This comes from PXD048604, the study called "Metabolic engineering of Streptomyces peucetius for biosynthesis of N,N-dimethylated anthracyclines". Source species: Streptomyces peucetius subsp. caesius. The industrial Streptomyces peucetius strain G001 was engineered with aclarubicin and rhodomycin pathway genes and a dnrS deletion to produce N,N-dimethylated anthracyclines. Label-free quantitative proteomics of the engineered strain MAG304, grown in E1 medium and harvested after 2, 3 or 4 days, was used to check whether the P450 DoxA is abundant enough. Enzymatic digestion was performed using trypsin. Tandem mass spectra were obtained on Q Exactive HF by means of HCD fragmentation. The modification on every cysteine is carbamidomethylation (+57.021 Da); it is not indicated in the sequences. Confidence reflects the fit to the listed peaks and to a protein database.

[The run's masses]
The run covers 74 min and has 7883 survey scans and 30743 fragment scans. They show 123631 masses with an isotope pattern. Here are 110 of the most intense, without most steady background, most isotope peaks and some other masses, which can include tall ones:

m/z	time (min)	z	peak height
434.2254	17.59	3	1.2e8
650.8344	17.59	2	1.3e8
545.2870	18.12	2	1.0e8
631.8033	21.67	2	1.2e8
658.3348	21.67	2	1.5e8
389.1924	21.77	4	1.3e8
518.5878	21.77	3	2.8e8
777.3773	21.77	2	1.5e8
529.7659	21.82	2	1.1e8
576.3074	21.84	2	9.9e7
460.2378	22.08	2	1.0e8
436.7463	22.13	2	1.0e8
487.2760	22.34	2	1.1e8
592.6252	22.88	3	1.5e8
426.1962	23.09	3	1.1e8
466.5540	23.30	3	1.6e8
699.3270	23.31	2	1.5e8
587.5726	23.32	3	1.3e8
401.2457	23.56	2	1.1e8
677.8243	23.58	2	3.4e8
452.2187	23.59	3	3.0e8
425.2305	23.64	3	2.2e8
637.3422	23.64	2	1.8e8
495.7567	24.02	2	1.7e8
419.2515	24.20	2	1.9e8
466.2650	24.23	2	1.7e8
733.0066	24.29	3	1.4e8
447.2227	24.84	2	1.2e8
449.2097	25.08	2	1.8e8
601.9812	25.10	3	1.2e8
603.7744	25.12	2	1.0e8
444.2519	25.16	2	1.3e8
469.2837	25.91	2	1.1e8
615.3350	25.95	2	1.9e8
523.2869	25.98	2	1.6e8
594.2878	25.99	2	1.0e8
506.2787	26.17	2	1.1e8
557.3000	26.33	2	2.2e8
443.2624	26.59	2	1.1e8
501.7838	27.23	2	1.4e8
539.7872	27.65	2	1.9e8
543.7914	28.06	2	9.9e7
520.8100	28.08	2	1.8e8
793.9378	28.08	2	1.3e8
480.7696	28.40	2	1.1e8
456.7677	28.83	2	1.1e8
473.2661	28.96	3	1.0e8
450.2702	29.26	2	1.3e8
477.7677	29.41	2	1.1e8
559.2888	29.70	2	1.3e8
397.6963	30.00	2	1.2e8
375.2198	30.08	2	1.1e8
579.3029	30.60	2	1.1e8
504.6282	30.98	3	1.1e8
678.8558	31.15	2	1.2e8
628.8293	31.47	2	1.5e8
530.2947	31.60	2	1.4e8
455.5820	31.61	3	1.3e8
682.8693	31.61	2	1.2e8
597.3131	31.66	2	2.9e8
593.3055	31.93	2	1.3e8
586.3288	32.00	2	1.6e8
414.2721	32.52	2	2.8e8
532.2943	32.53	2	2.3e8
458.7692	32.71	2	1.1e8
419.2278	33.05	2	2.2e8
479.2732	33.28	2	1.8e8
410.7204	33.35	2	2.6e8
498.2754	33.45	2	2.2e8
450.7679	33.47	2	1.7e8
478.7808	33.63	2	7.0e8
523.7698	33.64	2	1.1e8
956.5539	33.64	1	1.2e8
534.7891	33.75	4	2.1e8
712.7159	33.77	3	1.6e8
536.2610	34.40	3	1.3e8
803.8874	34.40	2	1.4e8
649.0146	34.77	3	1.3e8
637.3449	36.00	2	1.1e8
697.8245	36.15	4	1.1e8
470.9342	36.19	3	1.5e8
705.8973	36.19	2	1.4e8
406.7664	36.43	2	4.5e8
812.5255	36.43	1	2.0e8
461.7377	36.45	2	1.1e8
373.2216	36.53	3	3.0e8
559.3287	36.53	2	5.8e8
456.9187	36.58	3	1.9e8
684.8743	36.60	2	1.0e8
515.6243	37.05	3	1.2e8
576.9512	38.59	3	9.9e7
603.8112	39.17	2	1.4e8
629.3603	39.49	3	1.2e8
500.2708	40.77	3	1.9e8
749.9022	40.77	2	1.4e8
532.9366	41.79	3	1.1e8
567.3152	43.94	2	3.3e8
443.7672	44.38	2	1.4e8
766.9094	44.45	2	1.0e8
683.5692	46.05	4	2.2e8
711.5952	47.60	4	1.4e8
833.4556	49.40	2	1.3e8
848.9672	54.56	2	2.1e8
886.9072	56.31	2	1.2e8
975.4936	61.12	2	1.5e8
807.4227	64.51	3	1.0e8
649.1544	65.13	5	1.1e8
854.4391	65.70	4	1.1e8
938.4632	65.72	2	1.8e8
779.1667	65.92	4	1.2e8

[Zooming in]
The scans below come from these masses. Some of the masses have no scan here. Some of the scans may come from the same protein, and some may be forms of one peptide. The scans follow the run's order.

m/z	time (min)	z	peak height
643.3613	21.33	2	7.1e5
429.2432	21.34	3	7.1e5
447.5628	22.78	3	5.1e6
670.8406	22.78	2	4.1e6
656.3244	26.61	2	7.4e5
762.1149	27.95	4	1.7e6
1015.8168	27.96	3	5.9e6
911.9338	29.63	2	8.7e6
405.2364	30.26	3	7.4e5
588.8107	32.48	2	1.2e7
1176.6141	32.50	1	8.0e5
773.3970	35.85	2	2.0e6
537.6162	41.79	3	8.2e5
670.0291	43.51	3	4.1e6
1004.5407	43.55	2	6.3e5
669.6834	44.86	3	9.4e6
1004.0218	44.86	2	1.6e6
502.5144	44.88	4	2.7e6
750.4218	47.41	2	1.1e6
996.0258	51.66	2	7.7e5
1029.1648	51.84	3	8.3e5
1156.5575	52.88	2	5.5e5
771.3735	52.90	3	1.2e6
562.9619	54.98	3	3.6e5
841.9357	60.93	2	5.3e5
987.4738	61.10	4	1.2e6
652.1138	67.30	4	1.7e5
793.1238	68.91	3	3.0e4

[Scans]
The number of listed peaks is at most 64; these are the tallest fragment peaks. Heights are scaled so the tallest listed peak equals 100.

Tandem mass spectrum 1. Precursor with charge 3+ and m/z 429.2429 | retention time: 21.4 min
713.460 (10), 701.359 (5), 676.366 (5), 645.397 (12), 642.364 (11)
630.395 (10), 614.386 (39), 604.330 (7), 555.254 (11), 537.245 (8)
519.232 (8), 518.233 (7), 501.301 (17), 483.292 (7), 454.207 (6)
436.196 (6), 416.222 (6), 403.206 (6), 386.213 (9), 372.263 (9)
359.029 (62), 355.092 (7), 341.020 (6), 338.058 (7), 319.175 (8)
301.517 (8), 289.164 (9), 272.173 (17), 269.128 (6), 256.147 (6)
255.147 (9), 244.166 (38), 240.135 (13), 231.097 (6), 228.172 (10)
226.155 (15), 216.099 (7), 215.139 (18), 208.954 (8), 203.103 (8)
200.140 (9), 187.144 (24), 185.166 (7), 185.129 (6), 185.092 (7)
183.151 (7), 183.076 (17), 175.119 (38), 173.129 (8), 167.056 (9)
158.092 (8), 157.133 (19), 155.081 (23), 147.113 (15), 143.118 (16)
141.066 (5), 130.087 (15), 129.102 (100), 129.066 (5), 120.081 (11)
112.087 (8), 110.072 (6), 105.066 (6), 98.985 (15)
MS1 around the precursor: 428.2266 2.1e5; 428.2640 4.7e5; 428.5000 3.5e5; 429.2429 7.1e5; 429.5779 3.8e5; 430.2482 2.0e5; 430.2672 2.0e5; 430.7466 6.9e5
ID: QAGGGTTVLEKPK
Estimated probability: 99%
Fragment matches:
129.102 → y1-H2O
130.087 → y1-NH3
147.113 → y1
183.076 → b2-NH3
216.099 → internal-GGT
226.155 → y2-H2O
244.166 → y2
372.263 → y3
454.207 → b6-H2O
483.292 → y4-H2O
501.301 → y4
555.254 → b7-H2O
614.386 → y5
713.460 → y6

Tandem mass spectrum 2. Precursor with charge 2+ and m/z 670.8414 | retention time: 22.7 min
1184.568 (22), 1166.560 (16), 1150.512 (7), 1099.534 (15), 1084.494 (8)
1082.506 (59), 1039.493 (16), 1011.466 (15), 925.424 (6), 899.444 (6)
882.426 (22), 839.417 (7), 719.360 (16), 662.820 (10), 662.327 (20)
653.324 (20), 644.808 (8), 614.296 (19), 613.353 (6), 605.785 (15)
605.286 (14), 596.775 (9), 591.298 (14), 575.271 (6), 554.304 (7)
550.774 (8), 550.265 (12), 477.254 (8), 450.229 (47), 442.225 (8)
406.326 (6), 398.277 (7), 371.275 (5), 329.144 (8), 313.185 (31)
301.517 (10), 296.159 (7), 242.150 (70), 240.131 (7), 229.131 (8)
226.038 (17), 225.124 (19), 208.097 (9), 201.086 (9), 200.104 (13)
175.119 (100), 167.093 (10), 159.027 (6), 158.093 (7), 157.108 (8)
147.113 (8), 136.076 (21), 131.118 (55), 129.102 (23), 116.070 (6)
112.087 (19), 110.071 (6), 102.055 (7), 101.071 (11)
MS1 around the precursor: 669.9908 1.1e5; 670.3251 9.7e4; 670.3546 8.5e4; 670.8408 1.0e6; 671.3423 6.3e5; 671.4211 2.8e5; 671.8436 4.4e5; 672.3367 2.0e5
ID: LQAEYQNYRR
Estimated probability: 99%
Fragment matches:
101.071 → imm Q
102.055 → imm E
112.087 → imm R-NH3
136.076 → imm Y
157.108 → y1-H2O
158.093 → y1-NH3
175.119 → y1
200.104 → internal-QA
201.086 → internal-AE
225.124 → b2-NH3
242.150 → b2
296.159 → b3-NH3
313.185 → b3
329.144 → internal-QAE
442.225 → b4
450.229 → y6++
477.254 → y3-NH3
550.265 → y8++
575.271 → b9-NH3++
591.298 → y4-NH3
605.286 → b5
605.785 → y9-NH3++
614.296 → y9++
662.327 → prec-NH3++
719.360 → y5-NH3
882.426 → y6-NH3
899.444 → y6
1011.466 → y7-NH3
1082.506 → y8-NH3
1099.534 → y8
1166.560 → b9

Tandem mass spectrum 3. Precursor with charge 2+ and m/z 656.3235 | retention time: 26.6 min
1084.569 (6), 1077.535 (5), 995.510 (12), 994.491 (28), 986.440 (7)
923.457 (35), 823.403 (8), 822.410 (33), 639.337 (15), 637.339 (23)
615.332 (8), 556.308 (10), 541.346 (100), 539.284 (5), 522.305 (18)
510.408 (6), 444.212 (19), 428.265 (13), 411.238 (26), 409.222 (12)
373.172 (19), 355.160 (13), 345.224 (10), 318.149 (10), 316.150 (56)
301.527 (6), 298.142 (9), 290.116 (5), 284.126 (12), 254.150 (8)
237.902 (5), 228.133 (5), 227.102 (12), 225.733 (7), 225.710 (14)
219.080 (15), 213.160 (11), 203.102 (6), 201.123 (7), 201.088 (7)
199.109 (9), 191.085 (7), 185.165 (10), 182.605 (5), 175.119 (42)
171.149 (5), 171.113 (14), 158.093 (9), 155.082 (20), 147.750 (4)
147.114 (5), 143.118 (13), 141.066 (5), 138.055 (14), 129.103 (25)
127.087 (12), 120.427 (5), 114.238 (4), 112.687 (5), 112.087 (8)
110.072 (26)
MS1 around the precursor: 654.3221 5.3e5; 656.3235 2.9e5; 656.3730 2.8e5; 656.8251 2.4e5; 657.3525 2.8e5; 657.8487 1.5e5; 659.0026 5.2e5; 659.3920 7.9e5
ID: VAM(ox)ATGQDLYAR
Estimated probability: 99%
Fragment matches:
112.087 → imm R-NH3
143.118 → a2
158.093 → y1-NH3
171.113 → b2
175.119 → y1
254.150 → b3-CH4SO
290.116 → internal-AM(ox)A
318.149 → b3
409.222 → y3
522.305 → y4
637.339 → y5
822.410 → y7
923.457 → y8
994.491 → y9
1077.535 → y10-CH4SO

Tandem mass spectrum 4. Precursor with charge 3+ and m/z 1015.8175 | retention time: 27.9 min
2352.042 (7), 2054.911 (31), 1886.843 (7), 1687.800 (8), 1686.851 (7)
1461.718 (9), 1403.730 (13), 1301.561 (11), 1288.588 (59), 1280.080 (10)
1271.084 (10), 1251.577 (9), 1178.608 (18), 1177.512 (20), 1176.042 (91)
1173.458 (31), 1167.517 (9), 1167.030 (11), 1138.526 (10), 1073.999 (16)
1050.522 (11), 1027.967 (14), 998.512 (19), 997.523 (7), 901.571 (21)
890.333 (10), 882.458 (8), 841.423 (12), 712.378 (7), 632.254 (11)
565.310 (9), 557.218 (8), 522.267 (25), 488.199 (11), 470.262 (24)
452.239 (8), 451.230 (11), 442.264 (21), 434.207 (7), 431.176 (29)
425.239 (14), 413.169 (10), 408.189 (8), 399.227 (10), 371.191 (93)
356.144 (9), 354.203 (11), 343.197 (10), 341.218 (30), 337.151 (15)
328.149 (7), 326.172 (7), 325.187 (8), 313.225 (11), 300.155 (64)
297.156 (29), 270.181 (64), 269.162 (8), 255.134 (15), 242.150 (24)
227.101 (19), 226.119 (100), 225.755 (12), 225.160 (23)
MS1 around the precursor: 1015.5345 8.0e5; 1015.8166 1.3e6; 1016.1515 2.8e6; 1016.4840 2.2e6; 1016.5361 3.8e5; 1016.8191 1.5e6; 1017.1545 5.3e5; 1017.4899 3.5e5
ID: VAVAEPQPGAAPAAQKEEKPADEESGGPEEG
Estimated probability: 90%
Fragment matches:
226.119 → internal-PGA
242.150 → internal-AVA
270.181 → b3
297.156 → internal-PGAA
300.155 → internal-VAE
313.225 → a4
341.218 → b4
356.144 → internal-PEE
371.191 → internal-AVAE
413.169 → y4-H2O
431.176 → y4
442.264 → a5
451.230 → internal-PQPGA
470.262 → b5
488.199 → y5
522.267 → internal-PQPGAA
632.254 → y7
890.333 → y9
1027.967 → y20++
1167.030 → y24-H2O++
1167.517 → y24-NH3++
1173.458 → y12
1176.042 → y24++
1280.080 → y26-NH3++
1288.588 → y26++
1301.561 → y13
1886.843 → y18
2054.911 → y20

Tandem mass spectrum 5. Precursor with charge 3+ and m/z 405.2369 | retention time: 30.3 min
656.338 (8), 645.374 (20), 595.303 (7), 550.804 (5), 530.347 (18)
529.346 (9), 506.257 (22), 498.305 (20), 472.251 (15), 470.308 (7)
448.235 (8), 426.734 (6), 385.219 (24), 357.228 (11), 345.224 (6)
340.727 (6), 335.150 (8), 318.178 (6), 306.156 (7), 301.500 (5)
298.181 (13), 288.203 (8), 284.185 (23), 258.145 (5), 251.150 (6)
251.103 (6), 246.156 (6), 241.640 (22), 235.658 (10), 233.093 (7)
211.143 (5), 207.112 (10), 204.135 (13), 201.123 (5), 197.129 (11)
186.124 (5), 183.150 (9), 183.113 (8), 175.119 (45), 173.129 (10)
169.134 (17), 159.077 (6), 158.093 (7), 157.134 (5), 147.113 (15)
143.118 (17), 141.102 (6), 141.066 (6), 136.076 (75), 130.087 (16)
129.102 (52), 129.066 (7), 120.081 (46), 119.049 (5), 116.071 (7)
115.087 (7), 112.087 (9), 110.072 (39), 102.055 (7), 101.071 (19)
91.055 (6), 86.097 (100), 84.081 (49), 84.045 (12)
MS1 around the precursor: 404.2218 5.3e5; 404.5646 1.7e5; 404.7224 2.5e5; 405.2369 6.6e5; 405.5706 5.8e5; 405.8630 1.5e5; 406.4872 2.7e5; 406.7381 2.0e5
ID: LDRIPLTSNGK
Estimated probability: 99%
Fragment matches:
84.081 → imm K-NH3
86.097 → imm L/I
112.087 → imm R-NH3
129.102 → y1-H2O
130.087 → y1-NH3
147.113 → y1
186.124 → y2-H2O
201.123 → a2
204.135 → y2
298.181 → b5++
318.178 → y3
357.228 → a3
385.219 → b3
470.308 → a4
498.305 → b4
506.257 → y5
550.804 → y10++

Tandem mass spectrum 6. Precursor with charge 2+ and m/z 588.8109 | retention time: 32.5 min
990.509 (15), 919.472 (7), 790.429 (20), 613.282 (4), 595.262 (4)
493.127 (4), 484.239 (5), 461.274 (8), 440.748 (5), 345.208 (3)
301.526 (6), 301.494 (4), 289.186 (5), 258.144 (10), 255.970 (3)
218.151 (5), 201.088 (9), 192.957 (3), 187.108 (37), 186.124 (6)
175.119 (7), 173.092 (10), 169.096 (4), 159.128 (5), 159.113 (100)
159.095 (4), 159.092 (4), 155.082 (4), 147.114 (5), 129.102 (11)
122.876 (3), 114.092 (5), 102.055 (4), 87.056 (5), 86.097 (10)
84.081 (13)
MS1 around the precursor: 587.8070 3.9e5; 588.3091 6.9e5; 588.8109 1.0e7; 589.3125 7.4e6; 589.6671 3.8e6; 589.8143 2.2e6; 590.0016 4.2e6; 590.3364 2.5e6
ID: SVAESLETAAAK
Estimated probability: 99%
Fragment matches:
84.081 → imm K-NH3
86.097 → imm L/I
102.055 → imm E
129.102 → y1-H2O
147.114 → y1
155.082 → internal-TA-H2O
159.113 → a2
169.096 → b2-H2O
173.092 → internal-TA
187.108 → b2
201.088 → internal-AE
218.151 → y2
258.144 → b3
289.186 → y3
461.274 → y5
790.429 → y8
919.472 → y9
990.509 → y10

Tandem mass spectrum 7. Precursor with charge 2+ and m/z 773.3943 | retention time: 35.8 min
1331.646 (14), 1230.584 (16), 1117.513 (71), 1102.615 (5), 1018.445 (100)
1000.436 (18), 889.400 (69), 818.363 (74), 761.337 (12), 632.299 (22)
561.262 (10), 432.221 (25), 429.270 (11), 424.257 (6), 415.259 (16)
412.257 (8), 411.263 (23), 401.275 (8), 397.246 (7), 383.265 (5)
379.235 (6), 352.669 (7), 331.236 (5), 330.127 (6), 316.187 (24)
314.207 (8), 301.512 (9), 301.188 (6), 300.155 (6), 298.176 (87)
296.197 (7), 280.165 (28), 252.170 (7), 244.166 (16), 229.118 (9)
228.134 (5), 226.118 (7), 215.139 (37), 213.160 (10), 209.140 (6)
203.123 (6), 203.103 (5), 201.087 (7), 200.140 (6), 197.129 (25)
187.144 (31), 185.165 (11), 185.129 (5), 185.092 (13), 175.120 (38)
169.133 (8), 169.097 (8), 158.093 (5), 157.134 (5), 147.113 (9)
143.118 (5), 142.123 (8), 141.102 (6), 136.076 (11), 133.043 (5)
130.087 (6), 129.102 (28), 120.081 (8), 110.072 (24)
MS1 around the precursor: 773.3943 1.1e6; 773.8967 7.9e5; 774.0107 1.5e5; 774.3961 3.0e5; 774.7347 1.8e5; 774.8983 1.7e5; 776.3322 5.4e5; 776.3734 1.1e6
ID: ITTLVEAGEAEGAER
Estimated probability: 99%
Fragment matches:
158.093 → y1-NH3
175.120 → y1
185.092 → internal-TT-H2O
185.165 → internal-LV-CO
187.144 → a2
197.129 → b2-H2O
201.087 → internal-EA
203.103 → internal-TT
213.160 → internal-LV
215.139 → b2
229.118 → internal-VE
296.197 → internal-TLV-H2O
298.176 → b3-H2O
300.155 → internal-VEA
314.207 → internal-TLV
316.187 → b3
330.127 → internal-EAE
401.275 → a4
411.263 → b4-H2O
429.270 → b4
432.221 → y4
561.262 → y5
632.299 → y6
761.337 → y7
818.363 → y8
889.400 → y9
1000.436 → y10-H2O
1018.445 → y10
1117.513 → y11
1230.584 → y12
1331.646 → y13

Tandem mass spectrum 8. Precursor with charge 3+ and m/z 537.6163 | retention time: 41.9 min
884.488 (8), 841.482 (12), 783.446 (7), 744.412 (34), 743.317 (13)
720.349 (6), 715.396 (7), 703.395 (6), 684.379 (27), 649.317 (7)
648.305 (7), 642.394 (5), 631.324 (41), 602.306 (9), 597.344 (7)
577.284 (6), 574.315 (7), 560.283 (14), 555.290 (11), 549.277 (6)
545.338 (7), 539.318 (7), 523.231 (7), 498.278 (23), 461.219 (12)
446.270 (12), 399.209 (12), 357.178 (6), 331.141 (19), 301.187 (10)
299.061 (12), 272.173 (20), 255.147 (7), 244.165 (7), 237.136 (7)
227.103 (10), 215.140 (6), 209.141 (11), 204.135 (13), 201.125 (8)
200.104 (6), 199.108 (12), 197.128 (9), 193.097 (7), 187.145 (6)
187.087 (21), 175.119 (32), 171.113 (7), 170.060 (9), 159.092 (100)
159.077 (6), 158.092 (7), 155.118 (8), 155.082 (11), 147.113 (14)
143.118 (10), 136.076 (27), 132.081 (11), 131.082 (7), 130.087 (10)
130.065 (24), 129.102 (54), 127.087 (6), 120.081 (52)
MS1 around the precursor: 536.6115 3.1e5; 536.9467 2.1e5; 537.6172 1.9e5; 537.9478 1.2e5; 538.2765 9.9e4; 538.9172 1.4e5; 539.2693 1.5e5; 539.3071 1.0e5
ID: GVPEGTWTVSVVSHR
Estimated probability: 98%
Fragment matches:
129.102 → a2
158.092 → y1-NH3
159.092 → imm W
175.119 → y1
399.209 → y3
498.278 → y4
597.344 → y5
684.379 → y6
783.446 → y7
884.488 → y8

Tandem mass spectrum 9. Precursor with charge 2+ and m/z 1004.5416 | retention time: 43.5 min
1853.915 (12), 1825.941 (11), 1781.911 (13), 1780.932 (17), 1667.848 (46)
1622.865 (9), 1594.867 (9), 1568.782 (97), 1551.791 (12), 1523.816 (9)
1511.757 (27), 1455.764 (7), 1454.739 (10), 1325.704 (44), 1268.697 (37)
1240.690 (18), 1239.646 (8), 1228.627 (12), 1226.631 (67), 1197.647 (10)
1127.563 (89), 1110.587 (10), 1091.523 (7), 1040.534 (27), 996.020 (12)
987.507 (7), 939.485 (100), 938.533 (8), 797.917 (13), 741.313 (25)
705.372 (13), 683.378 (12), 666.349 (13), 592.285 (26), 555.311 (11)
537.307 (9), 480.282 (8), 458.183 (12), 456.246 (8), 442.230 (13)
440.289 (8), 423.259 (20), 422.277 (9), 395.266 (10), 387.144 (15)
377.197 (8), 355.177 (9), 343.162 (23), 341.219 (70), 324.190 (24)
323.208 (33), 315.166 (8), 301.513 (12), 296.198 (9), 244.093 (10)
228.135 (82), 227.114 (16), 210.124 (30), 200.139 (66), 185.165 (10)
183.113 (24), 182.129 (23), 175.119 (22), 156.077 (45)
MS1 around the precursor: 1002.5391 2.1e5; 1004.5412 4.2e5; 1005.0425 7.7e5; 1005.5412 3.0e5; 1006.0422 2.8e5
ID: QVIVGGEVVSTPHLSQAMR
Estimated probability: 99%
Fragment matches:
175.119 → y1
200.139 → a2
210.124 → b2-H2O
228.135 → b2
244.093 → internal-GGE
323.208 → b3-H2O
324.190 → b3-NH3
341.219 → b3
343.162 → internal-VGGE
377.197 → y3
422.277 → b4-H2O
423.259 → b4-NH3
440.289 → b4
480.282 → b5-NH3
537.307 → b6-NH3
592.285 → y5
666.349 → b7-NH3
683.378 → b7
705.372 → y6
939.485 → y8
996.020 → prec-NH3++
1040.534 → y9
1127.563 → y10
1226.631 → y11
1325.704 → y12
1454.739 → y13
1511.757 → y14
1568.782 → y15
1667.848 → y16
1780.932 → y17

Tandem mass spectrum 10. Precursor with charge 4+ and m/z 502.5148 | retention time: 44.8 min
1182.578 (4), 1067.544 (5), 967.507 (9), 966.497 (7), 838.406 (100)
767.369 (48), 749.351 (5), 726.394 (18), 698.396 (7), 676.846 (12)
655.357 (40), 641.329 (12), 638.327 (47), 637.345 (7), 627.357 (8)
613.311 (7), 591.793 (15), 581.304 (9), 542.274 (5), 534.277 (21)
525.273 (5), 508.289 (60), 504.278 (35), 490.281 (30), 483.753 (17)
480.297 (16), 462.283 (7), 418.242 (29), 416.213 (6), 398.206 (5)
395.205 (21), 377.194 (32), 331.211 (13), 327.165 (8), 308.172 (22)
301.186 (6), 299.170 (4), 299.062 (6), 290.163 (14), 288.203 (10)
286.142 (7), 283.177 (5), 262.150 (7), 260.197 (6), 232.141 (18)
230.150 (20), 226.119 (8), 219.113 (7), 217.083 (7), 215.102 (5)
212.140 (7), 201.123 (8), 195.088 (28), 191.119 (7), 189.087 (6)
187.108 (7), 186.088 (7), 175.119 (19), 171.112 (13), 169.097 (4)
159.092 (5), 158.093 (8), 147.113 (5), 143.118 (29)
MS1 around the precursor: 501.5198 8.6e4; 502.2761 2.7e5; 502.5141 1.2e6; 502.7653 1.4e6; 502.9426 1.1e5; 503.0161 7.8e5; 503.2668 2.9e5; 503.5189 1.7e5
ID: HGISLFAVDTKAEGYSVGR
Estimated probability: 99%
Fragment matches:
143.118 → internal-GI-CO
158.093 → y1-NH3
169.097 → internal-SV-H2O
171.112 → internal-GI
175.119 → y1
187.108 → internal-SV
189.087 → internal-DT-CO
191.119 → internal-FA-CO
195.088 → b2
201.123 → internal-IS
212.140 → internal-TK-H2O
215.102 → internal-VD
217.083 → internal-DT
219.113 → internal-FA
230.150 → internal-TK
232.141 → y2
283.177 → internal-TKA-H2O
286.142 → internal-AVD
290.163 → b3-H2O
301.186 → internal-TKA
308.172 → b3
331.211 → y3
377.194 → b4-H2O
395.205 → b4
416.213 → internal-DTKA
418.242 → y4
480.297 → a5
483.753 → y9++
490.281 → b5-H2O
508.289 → b5
525.273 → y10-H2O++
534.277 → y10++
581.304 → y5
591.793 → y11++
637.345 → b6-H2O
638.327 → y6
641.329 → y12++
655.357 → b6
676.846 → y13++
698.396 → a7
726.394 → b7
767.369 → y7
838.406 → y8
966.497 → y9
1067.544 → y10
1182.578 → y11

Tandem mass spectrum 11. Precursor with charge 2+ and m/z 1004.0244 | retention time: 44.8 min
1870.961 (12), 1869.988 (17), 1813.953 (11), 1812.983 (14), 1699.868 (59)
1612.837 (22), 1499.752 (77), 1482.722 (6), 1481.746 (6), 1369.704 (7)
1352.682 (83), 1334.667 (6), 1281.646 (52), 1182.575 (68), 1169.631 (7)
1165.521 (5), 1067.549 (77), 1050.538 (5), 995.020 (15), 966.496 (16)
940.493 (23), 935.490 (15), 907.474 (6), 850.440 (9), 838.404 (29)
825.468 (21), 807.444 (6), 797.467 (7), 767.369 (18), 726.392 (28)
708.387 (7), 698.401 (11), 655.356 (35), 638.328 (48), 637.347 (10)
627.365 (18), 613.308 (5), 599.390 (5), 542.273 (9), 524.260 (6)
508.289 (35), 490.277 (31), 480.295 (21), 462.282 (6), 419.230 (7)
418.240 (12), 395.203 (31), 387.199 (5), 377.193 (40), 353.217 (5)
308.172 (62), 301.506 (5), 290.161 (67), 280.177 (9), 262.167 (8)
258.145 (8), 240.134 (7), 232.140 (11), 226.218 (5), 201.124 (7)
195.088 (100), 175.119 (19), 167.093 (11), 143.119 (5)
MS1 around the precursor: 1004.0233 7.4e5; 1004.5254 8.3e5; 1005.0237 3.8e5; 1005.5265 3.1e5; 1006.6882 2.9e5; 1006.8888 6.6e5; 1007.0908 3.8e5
The same neutral mass as scan 10, in a different charge state and at about the same time. Shared peaks include that scan's y2, y4, y6, y7, y8, y9, y10 and y11.
ID: HGISLFAVDTKAEGYSVGR
Estimated probability: 99%
Fragment matches:
167.093 → a2
175.119 → y1
195.088 → b2
201.124 → internal-IS
232.140 → y2
240.134 → internal-GIS-H2O
258.145 → internal-GIS
280.177 → a3
290.161 → b3-H2O
308.172 → b3
377.193 → b4-H2O
395.203 → b4
418.240 → y4
419.230 → internal-SLFA
480.295 → a5
490.277 → b5-H2O
508.289 → b5
627.365 → a6
637.347 → b6-H2O
638.328 → y6
655.356 → b6
698.401 → a7
708.387 → b7-H2O
726.392 → b7
767.369 → y7
797.467 → a8
807.444 → b8-H2O
825.468 → b8
838.404 → y8
850.440 → y16++
935.490 → y18++
940.493 → b9
966.496 → y9
995.020 → prec-H2O++
1067.549 → y10
1169.631 → b11
1182.575 → y11
1281.646 → y12
1334.667 → y13-H2O
1352.682 → y13
1369.704 → b13
1481.746 → y14-H2O
1482.722 → y14-NH3
1499.752 → y14
1612.837 → y15
1699.868 → y16
1869.988 → y18

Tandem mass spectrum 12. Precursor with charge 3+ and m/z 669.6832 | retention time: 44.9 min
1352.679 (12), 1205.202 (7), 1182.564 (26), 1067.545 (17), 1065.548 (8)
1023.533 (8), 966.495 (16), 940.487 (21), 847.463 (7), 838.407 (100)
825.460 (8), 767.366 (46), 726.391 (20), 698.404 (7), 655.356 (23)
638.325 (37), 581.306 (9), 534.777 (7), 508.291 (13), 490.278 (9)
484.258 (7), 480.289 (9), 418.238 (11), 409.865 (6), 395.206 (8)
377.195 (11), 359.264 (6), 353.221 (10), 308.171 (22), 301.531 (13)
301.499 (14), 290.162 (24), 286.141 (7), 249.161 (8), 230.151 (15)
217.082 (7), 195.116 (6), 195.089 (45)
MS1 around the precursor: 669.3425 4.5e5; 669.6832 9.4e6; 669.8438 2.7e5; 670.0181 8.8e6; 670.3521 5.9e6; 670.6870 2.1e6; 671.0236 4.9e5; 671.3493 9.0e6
The same neutral mass as scan 10, in a different charge state and at about the same time. Shared peaks include that scan's y4, y5, y6, y7, y8, y9, y10 and y11.
ID: HGISLFAVDTKAEGYSVGR
Estimated probability: 99%
Fragment matches:
195.089 → b2
217.082 → internal-DT
230.151 → internal-TK
286.141 → internal-AVD
290.162 → b3-H2O
308.171 → b3
377.195 → b4-H2O
395.206 → b4
418.238 → y4
480.289 → a5
490.278 → b5-H2O
508.291 → b5
581.306 → y5
638.325 → y6
655.356 → b6
726.391 → b7
767.366 → y7
825.460 → b8
838.407 → y8
940.487 → b9
966.495 → y9
1023.533 → b10-H2O
1067.545 → y10
1182.564 → y11
1352.679 → y13

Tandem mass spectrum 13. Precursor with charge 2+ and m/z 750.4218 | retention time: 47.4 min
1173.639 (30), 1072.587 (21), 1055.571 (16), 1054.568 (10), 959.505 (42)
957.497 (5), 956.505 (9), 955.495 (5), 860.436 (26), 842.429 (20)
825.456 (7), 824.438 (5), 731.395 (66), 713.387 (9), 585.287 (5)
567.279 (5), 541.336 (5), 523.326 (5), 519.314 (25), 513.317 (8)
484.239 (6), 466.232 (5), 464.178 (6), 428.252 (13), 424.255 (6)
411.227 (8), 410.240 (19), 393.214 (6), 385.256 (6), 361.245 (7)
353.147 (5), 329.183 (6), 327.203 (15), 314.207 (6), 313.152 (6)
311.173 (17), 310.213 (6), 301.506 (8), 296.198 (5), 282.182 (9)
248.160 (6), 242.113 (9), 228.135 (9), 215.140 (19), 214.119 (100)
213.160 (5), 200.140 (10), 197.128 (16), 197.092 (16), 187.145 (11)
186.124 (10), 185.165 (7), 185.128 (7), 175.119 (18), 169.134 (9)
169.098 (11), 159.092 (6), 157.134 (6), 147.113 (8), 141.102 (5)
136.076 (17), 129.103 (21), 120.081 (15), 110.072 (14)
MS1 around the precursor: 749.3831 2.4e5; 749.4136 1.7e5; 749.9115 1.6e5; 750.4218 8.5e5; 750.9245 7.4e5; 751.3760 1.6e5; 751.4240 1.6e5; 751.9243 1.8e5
ID: VNITLVEPDGTLTK
Estimated probability: 99%
Fragment matches:
129.103 → y1-H2O
147.113 → y1
185.165 → internal-LV-CO
186.124 → a2
187.145 → internal-IT-CO
197.092 → b2-NH3
197.128 → internal-IT-H2O
200.140 → internal-NI-CO
213.160 → internal-LV
214.119 → b2
215.140 → internal-IT
228.135 → internal-NI
248.160 → y2
296.198 → internal-TLV-H2O
311.173 → internal-NIT-H2O
314.207 → internal-TLV
327.203 → b3
329.183 → internal-NIT
361.245 → y3
410.240 → b4-H2O
411.227 → b4-NH3
428.252 → b4
484.239 → internal-PDGTL
519.314 → y5
523.326 → b5-H2O
541.336 → b5
585.287 → internal-PDGTLT
713.387 → y7-H2O
731.395 → y7
842.429 → y8-H2O
860.436 → y8
959.505 → y9
1055.571 → y10-NH3
1072.587 → y10
1173.639 → y11

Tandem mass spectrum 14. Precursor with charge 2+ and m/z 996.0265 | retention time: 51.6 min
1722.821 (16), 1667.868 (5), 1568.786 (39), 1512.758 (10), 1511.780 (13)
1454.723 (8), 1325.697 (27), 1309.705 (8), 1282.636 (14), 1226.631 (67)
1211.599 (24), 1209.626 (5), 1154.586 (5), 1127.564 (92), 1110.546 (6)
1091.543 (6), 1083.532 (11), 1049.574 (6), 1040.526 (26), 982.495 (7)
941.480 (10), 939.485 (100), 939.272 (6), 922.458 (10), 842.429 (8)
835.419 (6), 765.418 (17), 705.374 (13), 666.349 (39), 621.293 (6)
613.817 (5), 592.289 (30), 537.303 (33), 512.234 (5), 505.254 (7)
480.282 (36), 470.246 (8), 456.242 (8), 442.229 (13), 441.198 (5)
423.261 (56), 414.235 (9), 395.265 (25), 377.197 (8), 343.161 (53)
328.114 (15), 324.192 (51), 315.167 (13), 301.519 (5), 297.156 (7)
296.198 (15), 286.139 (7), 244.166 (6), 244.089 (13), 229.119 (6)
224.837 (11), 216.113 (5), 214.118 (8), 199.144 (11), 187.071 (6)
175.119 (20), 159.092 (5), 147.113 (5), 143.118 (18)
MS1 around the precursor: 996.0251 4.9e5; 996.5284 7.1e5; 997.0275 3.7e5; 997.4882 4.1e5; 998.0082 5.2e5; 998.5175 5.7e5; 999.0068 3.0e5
Against scan 9, the neutral mass is about 17.03 Da lighter. Shared peaks include scan 9's y9, y10, y11, y12, y13, y14, y15 and y16. Moved by the same mass: that scan's b3 to 324.192, b4 to 423.261, b7 to 666.349.
ID: (pyro)-QVIVGGEVVSTPHLSQAMR
Estimated probability: 99%
Fragment matches:
175.119 → y1
187.071 → internal-GE
199.144 → internal-VV
214.118 → internal-VGG
229.119 → internal-EV
286.139 → internal-GEV
296.198 → a3
324.192 → b3
343.161 → internal-VGGE
377.197 → y3
395.265 → a4
423.261 → b4
480.282 → b5
505.254 → y4
537.303 → b6
592.289 → y5
613.817 → y11++
666.349 → b7
705.374 → y6
765.418 → b8
842.429 → y7
922.458 → y8-NH3
939.485 → y8
1040.526 → y9
1110.546 → y10-NH3
1127.564 → y10
1226.631 → y11
1325.697 → y12
1454.723 → y13
1511.780 → y14
1568.786 → y15
1667.868 → y16

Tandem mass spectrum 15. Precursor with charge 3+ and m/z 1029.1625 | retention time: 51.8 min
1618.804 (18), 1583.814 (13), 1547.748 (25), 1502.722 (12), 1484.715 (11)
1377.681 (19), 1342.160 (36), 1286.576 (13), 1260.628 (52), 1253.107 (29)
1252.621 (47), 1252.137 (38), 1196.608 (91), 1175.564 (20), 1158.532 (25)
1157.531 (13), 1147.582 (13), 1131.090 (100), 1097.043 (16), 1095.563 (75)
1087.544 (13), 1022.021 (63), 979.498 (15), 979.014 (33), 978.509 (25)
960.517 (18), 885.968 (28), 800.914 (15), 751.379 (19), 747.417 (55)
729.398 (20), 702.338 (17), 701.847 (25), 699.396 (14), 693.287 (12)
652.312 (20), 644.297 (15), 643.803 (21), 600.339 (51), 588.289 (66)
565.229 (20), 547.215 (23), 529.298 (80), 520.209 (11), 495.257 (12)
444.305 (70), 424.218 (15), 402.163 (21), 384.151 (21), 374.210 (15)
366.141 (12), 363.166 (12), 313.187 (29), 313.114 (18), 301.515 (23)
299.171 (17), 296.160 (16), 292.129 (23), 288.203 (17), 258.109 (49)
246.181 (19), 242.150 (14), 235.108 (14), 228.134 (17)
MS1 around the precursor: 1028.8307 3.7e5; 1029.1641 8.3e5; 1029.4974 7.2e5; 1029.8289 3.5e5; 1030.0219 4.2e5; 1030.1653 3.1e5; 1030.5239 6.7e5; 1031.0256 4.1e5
ID: GSGEAYQMAFSGQGIVVVQPSEDSTDRLR picked at isotope +1
Estimated probability: 99%
Fragment matches:
228.134 → internal-VQ
235.108 → internal-AY
258.109 → internal-GEA
288.203 → y2
292.129 → internal-YQ
299.171 → internal-QGI
313.114 → b4-H2O
363.166 → internal-AYQ
374.210 → y6++
384.151 → b5-H2O
402.163 → b5
444.305 → y3
547.215 → b6-H2O
565.229 → b6
588.289 → y10++
643.803 → y11-NH3++
652.312 → y11++
693.287 → b7
701.847 → y12++
729.398 → y6-H2O
747.417 → y6
751.379 → y13++
800.914 → y14++
885.968 → y16++
978.509 → y18++
979.014 → y18++ isotope
1022.021 → y19++
1095.563 → y20++
1131.090 → y21++
1158.532 → y10-NH3
1175.564 → y10
1196.608 → y22++
1252.137 → y23-NH3++
1260.628 → y23++
1286.576 → y11-NH3
1342.160 → y24++
1377.681 → y25++
1484.715 → y13-NH3
1583.814 → y14-NH3

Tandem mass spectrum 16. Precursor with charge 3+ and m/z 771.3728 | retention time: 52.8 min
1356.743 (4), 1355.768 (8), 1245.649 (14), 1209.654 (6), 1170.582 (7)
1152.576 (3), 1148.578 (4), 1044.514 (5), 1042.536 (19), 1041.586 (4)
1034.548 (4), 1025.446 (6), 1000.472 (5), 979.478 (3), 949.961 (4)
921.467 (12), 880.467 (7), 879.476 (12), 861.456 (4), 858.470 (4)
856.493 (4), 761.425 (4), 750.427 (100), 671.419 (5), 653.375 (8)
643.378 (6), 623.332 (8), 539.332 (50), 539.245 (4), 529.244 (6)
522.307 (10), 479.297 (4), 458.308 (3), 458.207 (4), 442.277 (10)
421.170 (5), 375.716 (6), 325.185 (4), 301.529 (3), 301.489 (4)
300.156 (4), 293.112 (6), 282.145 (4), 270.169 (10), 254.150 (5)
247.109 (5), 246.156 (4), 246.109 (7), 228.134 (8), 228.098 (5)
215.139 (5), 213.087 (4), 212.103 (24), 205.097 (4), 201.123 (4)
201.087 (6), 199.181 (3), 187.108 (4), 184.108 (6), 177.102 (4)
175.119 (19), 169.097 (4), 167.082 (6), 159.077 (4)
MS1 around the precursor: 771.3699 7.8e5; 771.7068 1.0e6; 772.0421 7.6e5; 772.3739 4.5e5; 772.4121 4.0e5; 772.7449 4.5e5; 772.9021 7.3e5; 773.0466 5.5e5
ID: TGSMVAYEGFVQYEPNPPAVR
Estimated probability: 99%
Fragment matches:
159.077 → b2
169.097 → internal-PA
175.119 → y1
177.102 → internal-GF-CO
184.108 → internal-PN-CO
205.097 → internal-GF
212.103 → internal-PN
228.098 → b3-H2O
228.134 → internal-VQ
246.109 → b3
270.169 → y5++
293.112 → internal-YE
375.716 → y7++
421.170 → internal-QYE
442.277 → y4
458.207 → b5-H2O
522.307 → y5-NH3
529.244 → b6-H2O
539.332 → y5
653.375 → y6
750.427 → y7
861.456 → y8-H2O
879.476 → y8
1025.446 → b10-H2O
1042.536 → y9
1152.576 → y10-H2O

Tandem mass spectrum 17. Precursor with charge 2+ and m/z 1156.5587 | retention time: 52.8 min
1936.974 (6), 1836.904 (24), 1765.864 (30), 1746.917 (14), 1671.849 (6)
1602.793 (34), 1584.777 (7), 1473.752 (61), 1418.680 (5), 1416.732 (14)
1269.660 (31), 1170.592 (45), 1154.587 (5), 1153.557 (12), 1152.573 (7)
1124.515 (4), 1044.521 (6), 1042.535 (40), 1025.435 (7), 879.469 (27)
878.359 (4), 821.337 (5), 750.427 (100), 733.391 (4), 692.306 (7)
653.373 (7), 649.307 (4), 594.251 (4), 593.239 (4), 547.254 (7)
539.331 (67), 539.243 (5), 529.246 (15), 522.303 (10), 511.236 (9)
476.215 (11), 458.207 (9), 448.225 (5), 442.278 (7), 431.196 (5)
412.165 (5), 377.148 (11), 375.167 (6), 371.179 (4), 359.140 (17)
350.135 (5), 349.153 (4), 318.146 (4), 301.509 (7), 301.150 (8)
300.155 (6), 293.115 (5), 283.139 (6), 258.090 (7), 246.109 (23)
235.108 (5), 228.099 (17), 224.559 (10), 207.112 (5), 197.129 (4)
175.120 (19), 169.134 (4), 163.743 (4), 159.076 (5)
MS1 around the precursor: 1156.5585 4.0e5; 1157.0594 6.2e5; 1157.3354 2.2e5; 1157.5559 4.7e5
The same neutral mass as scan 16, in a different charge state and at about the same time. The peaks in common include that scan's b3, y1, y4, y5, y6, y7, y8 and y9.
ID: TGSMVAYEGFVQYEPNPPAVR
Estimated probability: 99%
Fragment matches:
159.076 → b2
175.120 → y1
207.112 → internal-AY-CO
228.099 → b3-H2O
235.108 → internal-AY
246.109 → b3
293.115 → internal-YE
318.146 → internal-SMV
349.153 → a4
350.135 → internal-YEG
359.140 → b4-H2O
377.148 → b4
442.278 → y4
448.225 → a5
458.207 → b5-H2O
476.215 → b5
522.303 → y5-NH3
529.246 → b6-H2O
539.331 → y5
547.254 → b6
653.373 → y6
692.306 → b7-H2O
750.427 → y7
879.469 → y8
1025.435 → b10-H2O
1042.535 → y9
1124.515 → b11-H2O
1152.573 → y10-H2O
1153.557 → y10-NH3
1170.592 → y10
1269.660 → y11
1416.732 → y12
1473.752 → y13
1584.777 → y14-H2O
1602.793 → y14
1765.864 → y15
1836.904 → y16

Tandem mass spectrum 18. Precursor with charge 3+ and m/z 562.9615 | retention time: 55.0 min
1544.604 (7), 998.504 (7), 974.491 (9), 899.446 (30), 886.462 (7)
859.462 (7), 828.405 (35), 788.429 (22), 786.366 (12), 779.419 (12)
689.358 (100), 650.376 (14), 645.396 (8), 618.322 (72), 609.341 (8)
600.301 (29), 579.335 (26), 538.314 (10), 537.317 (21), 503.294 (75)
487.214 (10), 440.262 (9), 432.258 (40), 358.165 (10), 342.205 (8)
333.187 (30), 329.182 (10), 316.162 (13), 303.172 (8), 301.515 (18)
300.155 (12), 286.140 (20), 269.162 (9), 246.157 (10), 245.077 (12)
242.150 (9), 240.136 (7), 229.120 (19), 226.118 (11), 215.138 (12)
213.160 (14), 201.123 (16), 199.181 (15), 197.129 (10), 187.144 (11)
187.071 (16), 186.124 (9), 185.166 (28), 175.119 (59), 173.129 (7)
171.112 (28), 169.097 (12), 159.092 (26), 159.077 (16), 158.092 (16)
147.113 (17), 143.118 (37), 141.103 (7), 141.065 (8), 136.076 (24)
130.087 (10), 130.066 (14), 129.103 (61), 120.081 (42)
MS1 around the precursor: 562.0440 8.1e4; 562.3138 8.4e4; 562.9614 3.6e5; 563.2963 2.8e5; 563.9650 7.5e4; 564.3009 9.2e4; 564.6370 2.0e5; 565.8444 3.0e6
ID: NKDEILDAVADAVSAR
Estimated probability: 98%
Fragment matches:
141.065 → internal-SA-H2O
143.118 → internal-AV-CO
158.092 → y1-NH3
159.077 → internal-SA
171.112 → internal-AV
175.119 → y1
187.071 → internal-DA
201.123 → internal-LD-CO
226.118 → b2-NH3
229.120 → internal-LD
242.150 → internal-AVA
245.077 → internal-DE
246.157 → y2
286.140 → internal-DAV
300.155 → internal-LDA
316.162 → y3-NH3
329.182 → internal-AVSA
333.187 → y3
342.205 → internal-ILD
432.258 → y4
487.214 → b4
503.294 → y5
600.301 → b5
618.322 → y6
689.358 → y7
788.429 → y8
828.405 → b7
859.462 → y9
899.446 → b8
974.491 → y10
998.504 → b9

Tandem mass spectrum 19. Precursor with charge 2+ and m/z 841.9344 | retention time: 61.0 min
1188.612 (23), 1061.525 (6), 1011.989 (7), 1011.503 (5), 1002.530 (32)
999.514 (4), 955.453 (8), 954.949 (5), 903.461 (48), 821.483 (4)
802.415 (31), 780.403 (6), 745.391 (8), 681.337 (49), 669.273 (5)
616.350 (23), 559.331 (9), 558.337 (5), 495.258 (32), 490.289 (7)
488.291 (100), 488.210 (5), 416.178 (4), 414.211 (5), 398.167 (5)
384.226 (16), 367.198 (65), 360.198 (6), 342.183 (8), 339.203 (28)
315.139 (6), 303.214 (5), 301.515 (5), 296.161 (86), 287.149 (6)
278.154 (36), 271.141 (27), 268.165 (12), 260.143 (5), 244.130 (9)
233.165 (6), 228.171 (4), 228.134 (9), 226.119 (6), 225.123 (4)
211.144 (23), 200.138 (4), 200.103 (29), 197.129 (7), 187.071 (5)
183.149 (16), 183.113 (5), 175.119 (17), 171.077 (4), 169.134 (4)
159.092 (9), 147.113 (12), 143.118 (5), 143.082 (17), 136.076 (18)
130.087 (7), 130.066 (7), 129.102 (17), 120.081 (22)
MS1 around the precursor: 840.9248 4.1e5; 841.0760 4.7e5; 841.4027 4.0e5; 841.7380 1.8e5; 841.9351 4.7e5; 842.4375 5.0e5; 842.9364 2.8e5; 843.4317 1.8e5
ID: (pyro)-QIAAQWVTGEGAPIMK
Estimated probability: 99%
Fragment matches:
129.102 → y1-H2O
130.087 → y1-NH3
143.082 → internal-AA
147.113 → y1
159.092 → imm W
183.149 → internal-PI-CO
187.071 → internal-GE
197.129 → a2
200.103 → internal-AQ
211.144 → internal-PI
225.123 → b2
226.119 → internal-GAP
260.143 → y2-H2O
268.165 → a3
271.141 → internal-AAQ
278.154 → y2
296.161 → b3
339.203 → a4
342.183 → internal-PIM
367.198 → b4
384.226 → internal-IAAQ
414.211 → internal-QWV
488.291 → y4
495.258 → b5
559.331 → y5
616.350 → y6
681.337 → b6
745.391 → y7
780.403 → b7
802.415 → y8
903.461 → y9
1002.530 → y10
1188.612 → y11

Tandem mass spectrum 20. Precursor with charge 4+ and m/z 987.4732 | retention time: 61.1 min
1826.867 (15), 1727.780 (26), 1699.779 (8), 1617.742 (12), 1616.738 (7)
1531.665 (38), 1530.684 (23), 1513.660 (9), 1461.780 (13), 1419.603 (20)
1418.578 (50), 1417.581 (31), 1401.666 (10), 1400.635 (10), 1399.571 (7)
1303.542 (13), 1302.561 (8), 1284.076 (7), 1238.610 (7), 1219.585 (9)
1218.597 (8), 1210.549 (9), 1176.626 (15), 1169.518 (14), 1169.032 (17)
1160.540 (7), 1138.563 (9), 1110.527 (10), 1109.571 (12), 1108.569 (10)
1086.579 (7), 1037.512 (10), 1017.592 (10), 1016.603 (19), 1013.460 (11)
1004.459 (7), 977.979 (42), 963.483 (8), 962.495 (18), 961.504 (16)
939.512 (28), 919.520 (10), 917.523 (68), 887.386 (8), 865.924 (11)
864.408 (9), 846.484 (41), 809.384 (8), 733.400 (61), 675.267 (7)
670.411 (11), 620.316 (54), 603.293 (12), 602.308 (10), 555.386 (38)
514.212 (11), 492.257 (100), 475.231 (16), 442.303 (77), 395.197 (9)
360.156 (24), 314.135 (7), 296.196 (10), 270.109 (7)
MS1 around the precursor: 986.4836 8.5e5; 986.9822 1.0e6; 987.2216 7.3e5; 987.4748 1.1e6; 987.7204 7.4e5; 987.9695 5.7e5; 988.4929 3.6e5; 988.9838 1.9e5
ID: EGEPFDPTIHEALMHSYAPDVTETTCVAILQPGYR picked at isotope +2
Estimated probability: 90%
Fragment matches:
314.135 → internal-DPT
360.156 → internal-PFD
475.231 → y4-NH3
492.257 → y4
603.293 → y5-NH3
620.316 → y5
675.267 → b6
733.400 → y6
846.484 → y7
917.523 → y8
1004.459 → b18-H2O++
1013.460 → b18++
1169.032 → b21++
1176.626 → y10
1210.549 → b22-H2O++
1284.076 → b23++

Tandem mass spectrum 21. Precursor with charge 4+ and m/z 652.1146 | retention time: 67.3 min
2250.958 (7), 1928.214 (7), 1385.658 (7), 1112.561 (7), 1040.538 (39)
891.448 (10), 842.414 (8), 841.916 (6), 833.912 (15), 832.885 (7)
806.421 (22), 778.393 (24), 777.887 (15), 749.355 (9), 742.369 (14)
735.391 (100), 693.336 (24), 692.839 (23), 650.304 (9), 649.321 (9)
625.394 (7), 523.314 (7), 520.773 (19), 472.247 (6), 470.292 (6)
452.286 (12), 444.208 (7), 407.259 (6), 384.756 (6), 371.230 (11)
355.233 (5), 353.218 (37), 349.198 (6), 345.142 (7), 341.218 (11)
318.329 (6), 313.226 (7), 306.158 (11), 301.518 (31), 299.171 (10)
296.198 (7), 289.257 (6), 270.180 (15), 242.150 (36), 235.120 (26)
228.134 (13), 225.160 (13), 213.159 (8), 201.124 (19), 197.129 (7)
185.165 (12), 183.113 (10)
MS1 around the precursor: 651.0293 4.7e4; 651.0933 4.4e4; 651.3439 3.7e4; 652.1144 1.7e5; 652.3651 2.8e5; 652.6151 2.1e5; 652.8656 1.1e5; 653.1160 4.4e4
ID: GLVTVLGALVQAVSGEAPHAPGPAHTR
Estimated probability: 99%
Fragment matches:
183.113 → internal-VT-H2O
185.165 → internal-LV-CO
201.124 → internal-VT
213.159 → internal-LV
228.134 → internal-VQ
235.120 → internal-PH
242.150 → internal-LGA
270.180 → b3
299.171 → internal-VQA
341.218 → internal-LVQ
345.142 → internal-SGEA
353.218 → b4-H2O
355.233 → internal-LGAL
371.230 → b4
452.286 → b5-H2O
470.292 → b5
472.247 → y9++
520.773 → y10++
649.321 → y13++
692.839 → y14++
693.336 → y14++ isotope
735.391 → y7
742.369 → y15++
777.887 → y16++
778.393 → y16++ isotope
806.421 → y8
841.916 → y17++
842.414 → y17++ isotope
891.448 → y18++
1040.538 → y10

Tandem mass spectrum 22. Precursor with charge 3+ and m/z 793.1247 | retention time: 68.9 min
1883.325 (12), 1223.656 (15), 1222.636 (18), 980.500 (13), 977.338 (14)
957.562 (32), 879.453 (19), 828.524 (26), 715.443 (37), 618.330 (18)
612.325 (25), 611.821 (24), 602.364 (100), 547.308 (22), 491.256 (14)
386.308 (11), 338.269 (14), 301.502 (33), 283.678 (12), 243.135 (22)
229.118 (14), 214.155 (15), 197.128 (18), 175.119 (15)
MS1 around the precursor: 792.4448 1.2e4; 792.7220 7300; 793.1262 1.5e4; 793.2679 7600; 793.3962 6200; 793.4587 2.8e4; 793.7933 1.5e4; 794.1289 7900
ID: ATQRPDPLTLEVVELIGTVVAR
Estimated probability: 90%
Fragment matches:
175.119 → y1
229.118 → internal-EV
243.135 → internal-LE
547.308 → b10++
602.364 → y6
611.821 → b11++
612.325 → b11++ isotope
715.443 → y7
828.524 → y8
879.453 → b8
957.562 → y9
980.500 → b9
1222.636 → b11

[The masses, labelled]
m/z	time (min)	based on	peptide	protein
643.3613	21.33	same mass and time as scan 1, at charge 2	QAGGGTTVLEKPK	-
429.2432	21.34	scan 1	QAGGGTTVLEKPK	-
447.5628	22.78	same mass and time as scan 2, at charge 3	LQAEYQNYRR	grpE
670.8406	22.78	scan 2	LQAEYQNYRR	grpE
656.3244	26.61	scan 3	VAM(ox)ATGQDLYAR	AIM24 family protein (A0ABY6IBN2)
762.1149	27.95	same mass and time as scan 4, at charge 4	VAVAEPQPGAAPAAQKEEKPADEESGGPEEG	grpE
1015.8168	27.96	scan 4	VAVAEPQPGAAPAAQKEEKPADEESGGPEEG	grpE
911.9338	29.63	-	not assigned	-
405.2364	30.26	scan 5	LDRIPLTSNGK	-
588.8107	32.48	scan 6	SVAESLETAAAK	grpE
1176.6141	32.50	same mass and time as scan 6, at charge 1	SVAESLETAAAK	grpE
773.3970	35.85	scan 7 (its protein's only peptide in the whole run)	ITTLVEAGEAEGAER	Aldehyde dehydrogenase family protein (A0ABY6IAL4) (rests on one peptide)
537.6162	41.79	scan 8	GVPEGTWTVSVVSHR	-
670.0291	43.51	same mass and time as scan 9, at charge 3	QVIVGGEVVSTPHLSQAMR	-
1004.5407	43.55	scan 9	QVIVGGEVVSTPHLSQAMR	-
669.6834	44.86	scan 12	HGISLFAVDTKAEGYSVGR	-
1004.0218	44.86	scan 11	HGISLFAVDTKAEGYSVGR	-
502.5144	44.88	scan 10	HGISLFAVDTKAEGYSVGR	-
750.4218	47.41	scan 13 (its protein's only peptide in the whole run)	VNITLVEPDGTLTK	pfkB (rests on one peptide)
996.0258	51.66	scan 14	(pyro)-QVIVGGEVVSTPHLSQAMR	-
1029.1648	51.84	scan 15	GSGEAYQMAFSGQGIVVVQPSEDSTDRLR picked at isotope +1	AIM24 family protein (A0ABY6IBN2)
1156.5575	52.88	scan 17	TGSMVAYEGFVQYEPNPPAVR	AIM24 family protein (A0ABY6IBN2)
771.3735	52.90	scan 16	TGSMVAYEGFVQYEPNPPAVR	AIM24 family protein (A0ABY6IBN2)
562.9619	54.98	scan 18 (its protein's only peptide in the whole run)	NKDEILDAVADAVSAR	TetR/AcrR family transcriptional regulator C-terminal domain-containing protein (A0ABY6I375) (rests on one peptide)
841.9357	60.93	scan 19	(pyro)-QIAAQWVTGEGAPIMK	AIM24 family protein (A0ABY6IBN2)
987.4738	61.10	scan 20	EGEPFDPTIHEALMHSYAPDVTETTCVAILQPGYR picked at isotope +2	grpE
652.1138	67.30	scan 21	GLVTVLGALVQAVSGEAPHAPGPAHTR	-
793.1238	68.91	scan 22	ATQRPDPLTLEVVELIGTVVAR	-

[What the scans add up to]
- Scans 2, 4, 6 and 20: 4 peptides of Protein GrpE (grpE, A0ABY6I8V7). These scans cover residues 69-78, 121-132, 141-175 and 186-216 of its 221 residues.
- Scans 3, 15, 16, 17 and 19: 4 peptides of AIM24 family protein (OGH68_24295, A0ABY6IBN2). These scans cover residues 27-75 and 195-223 of its 226 residues.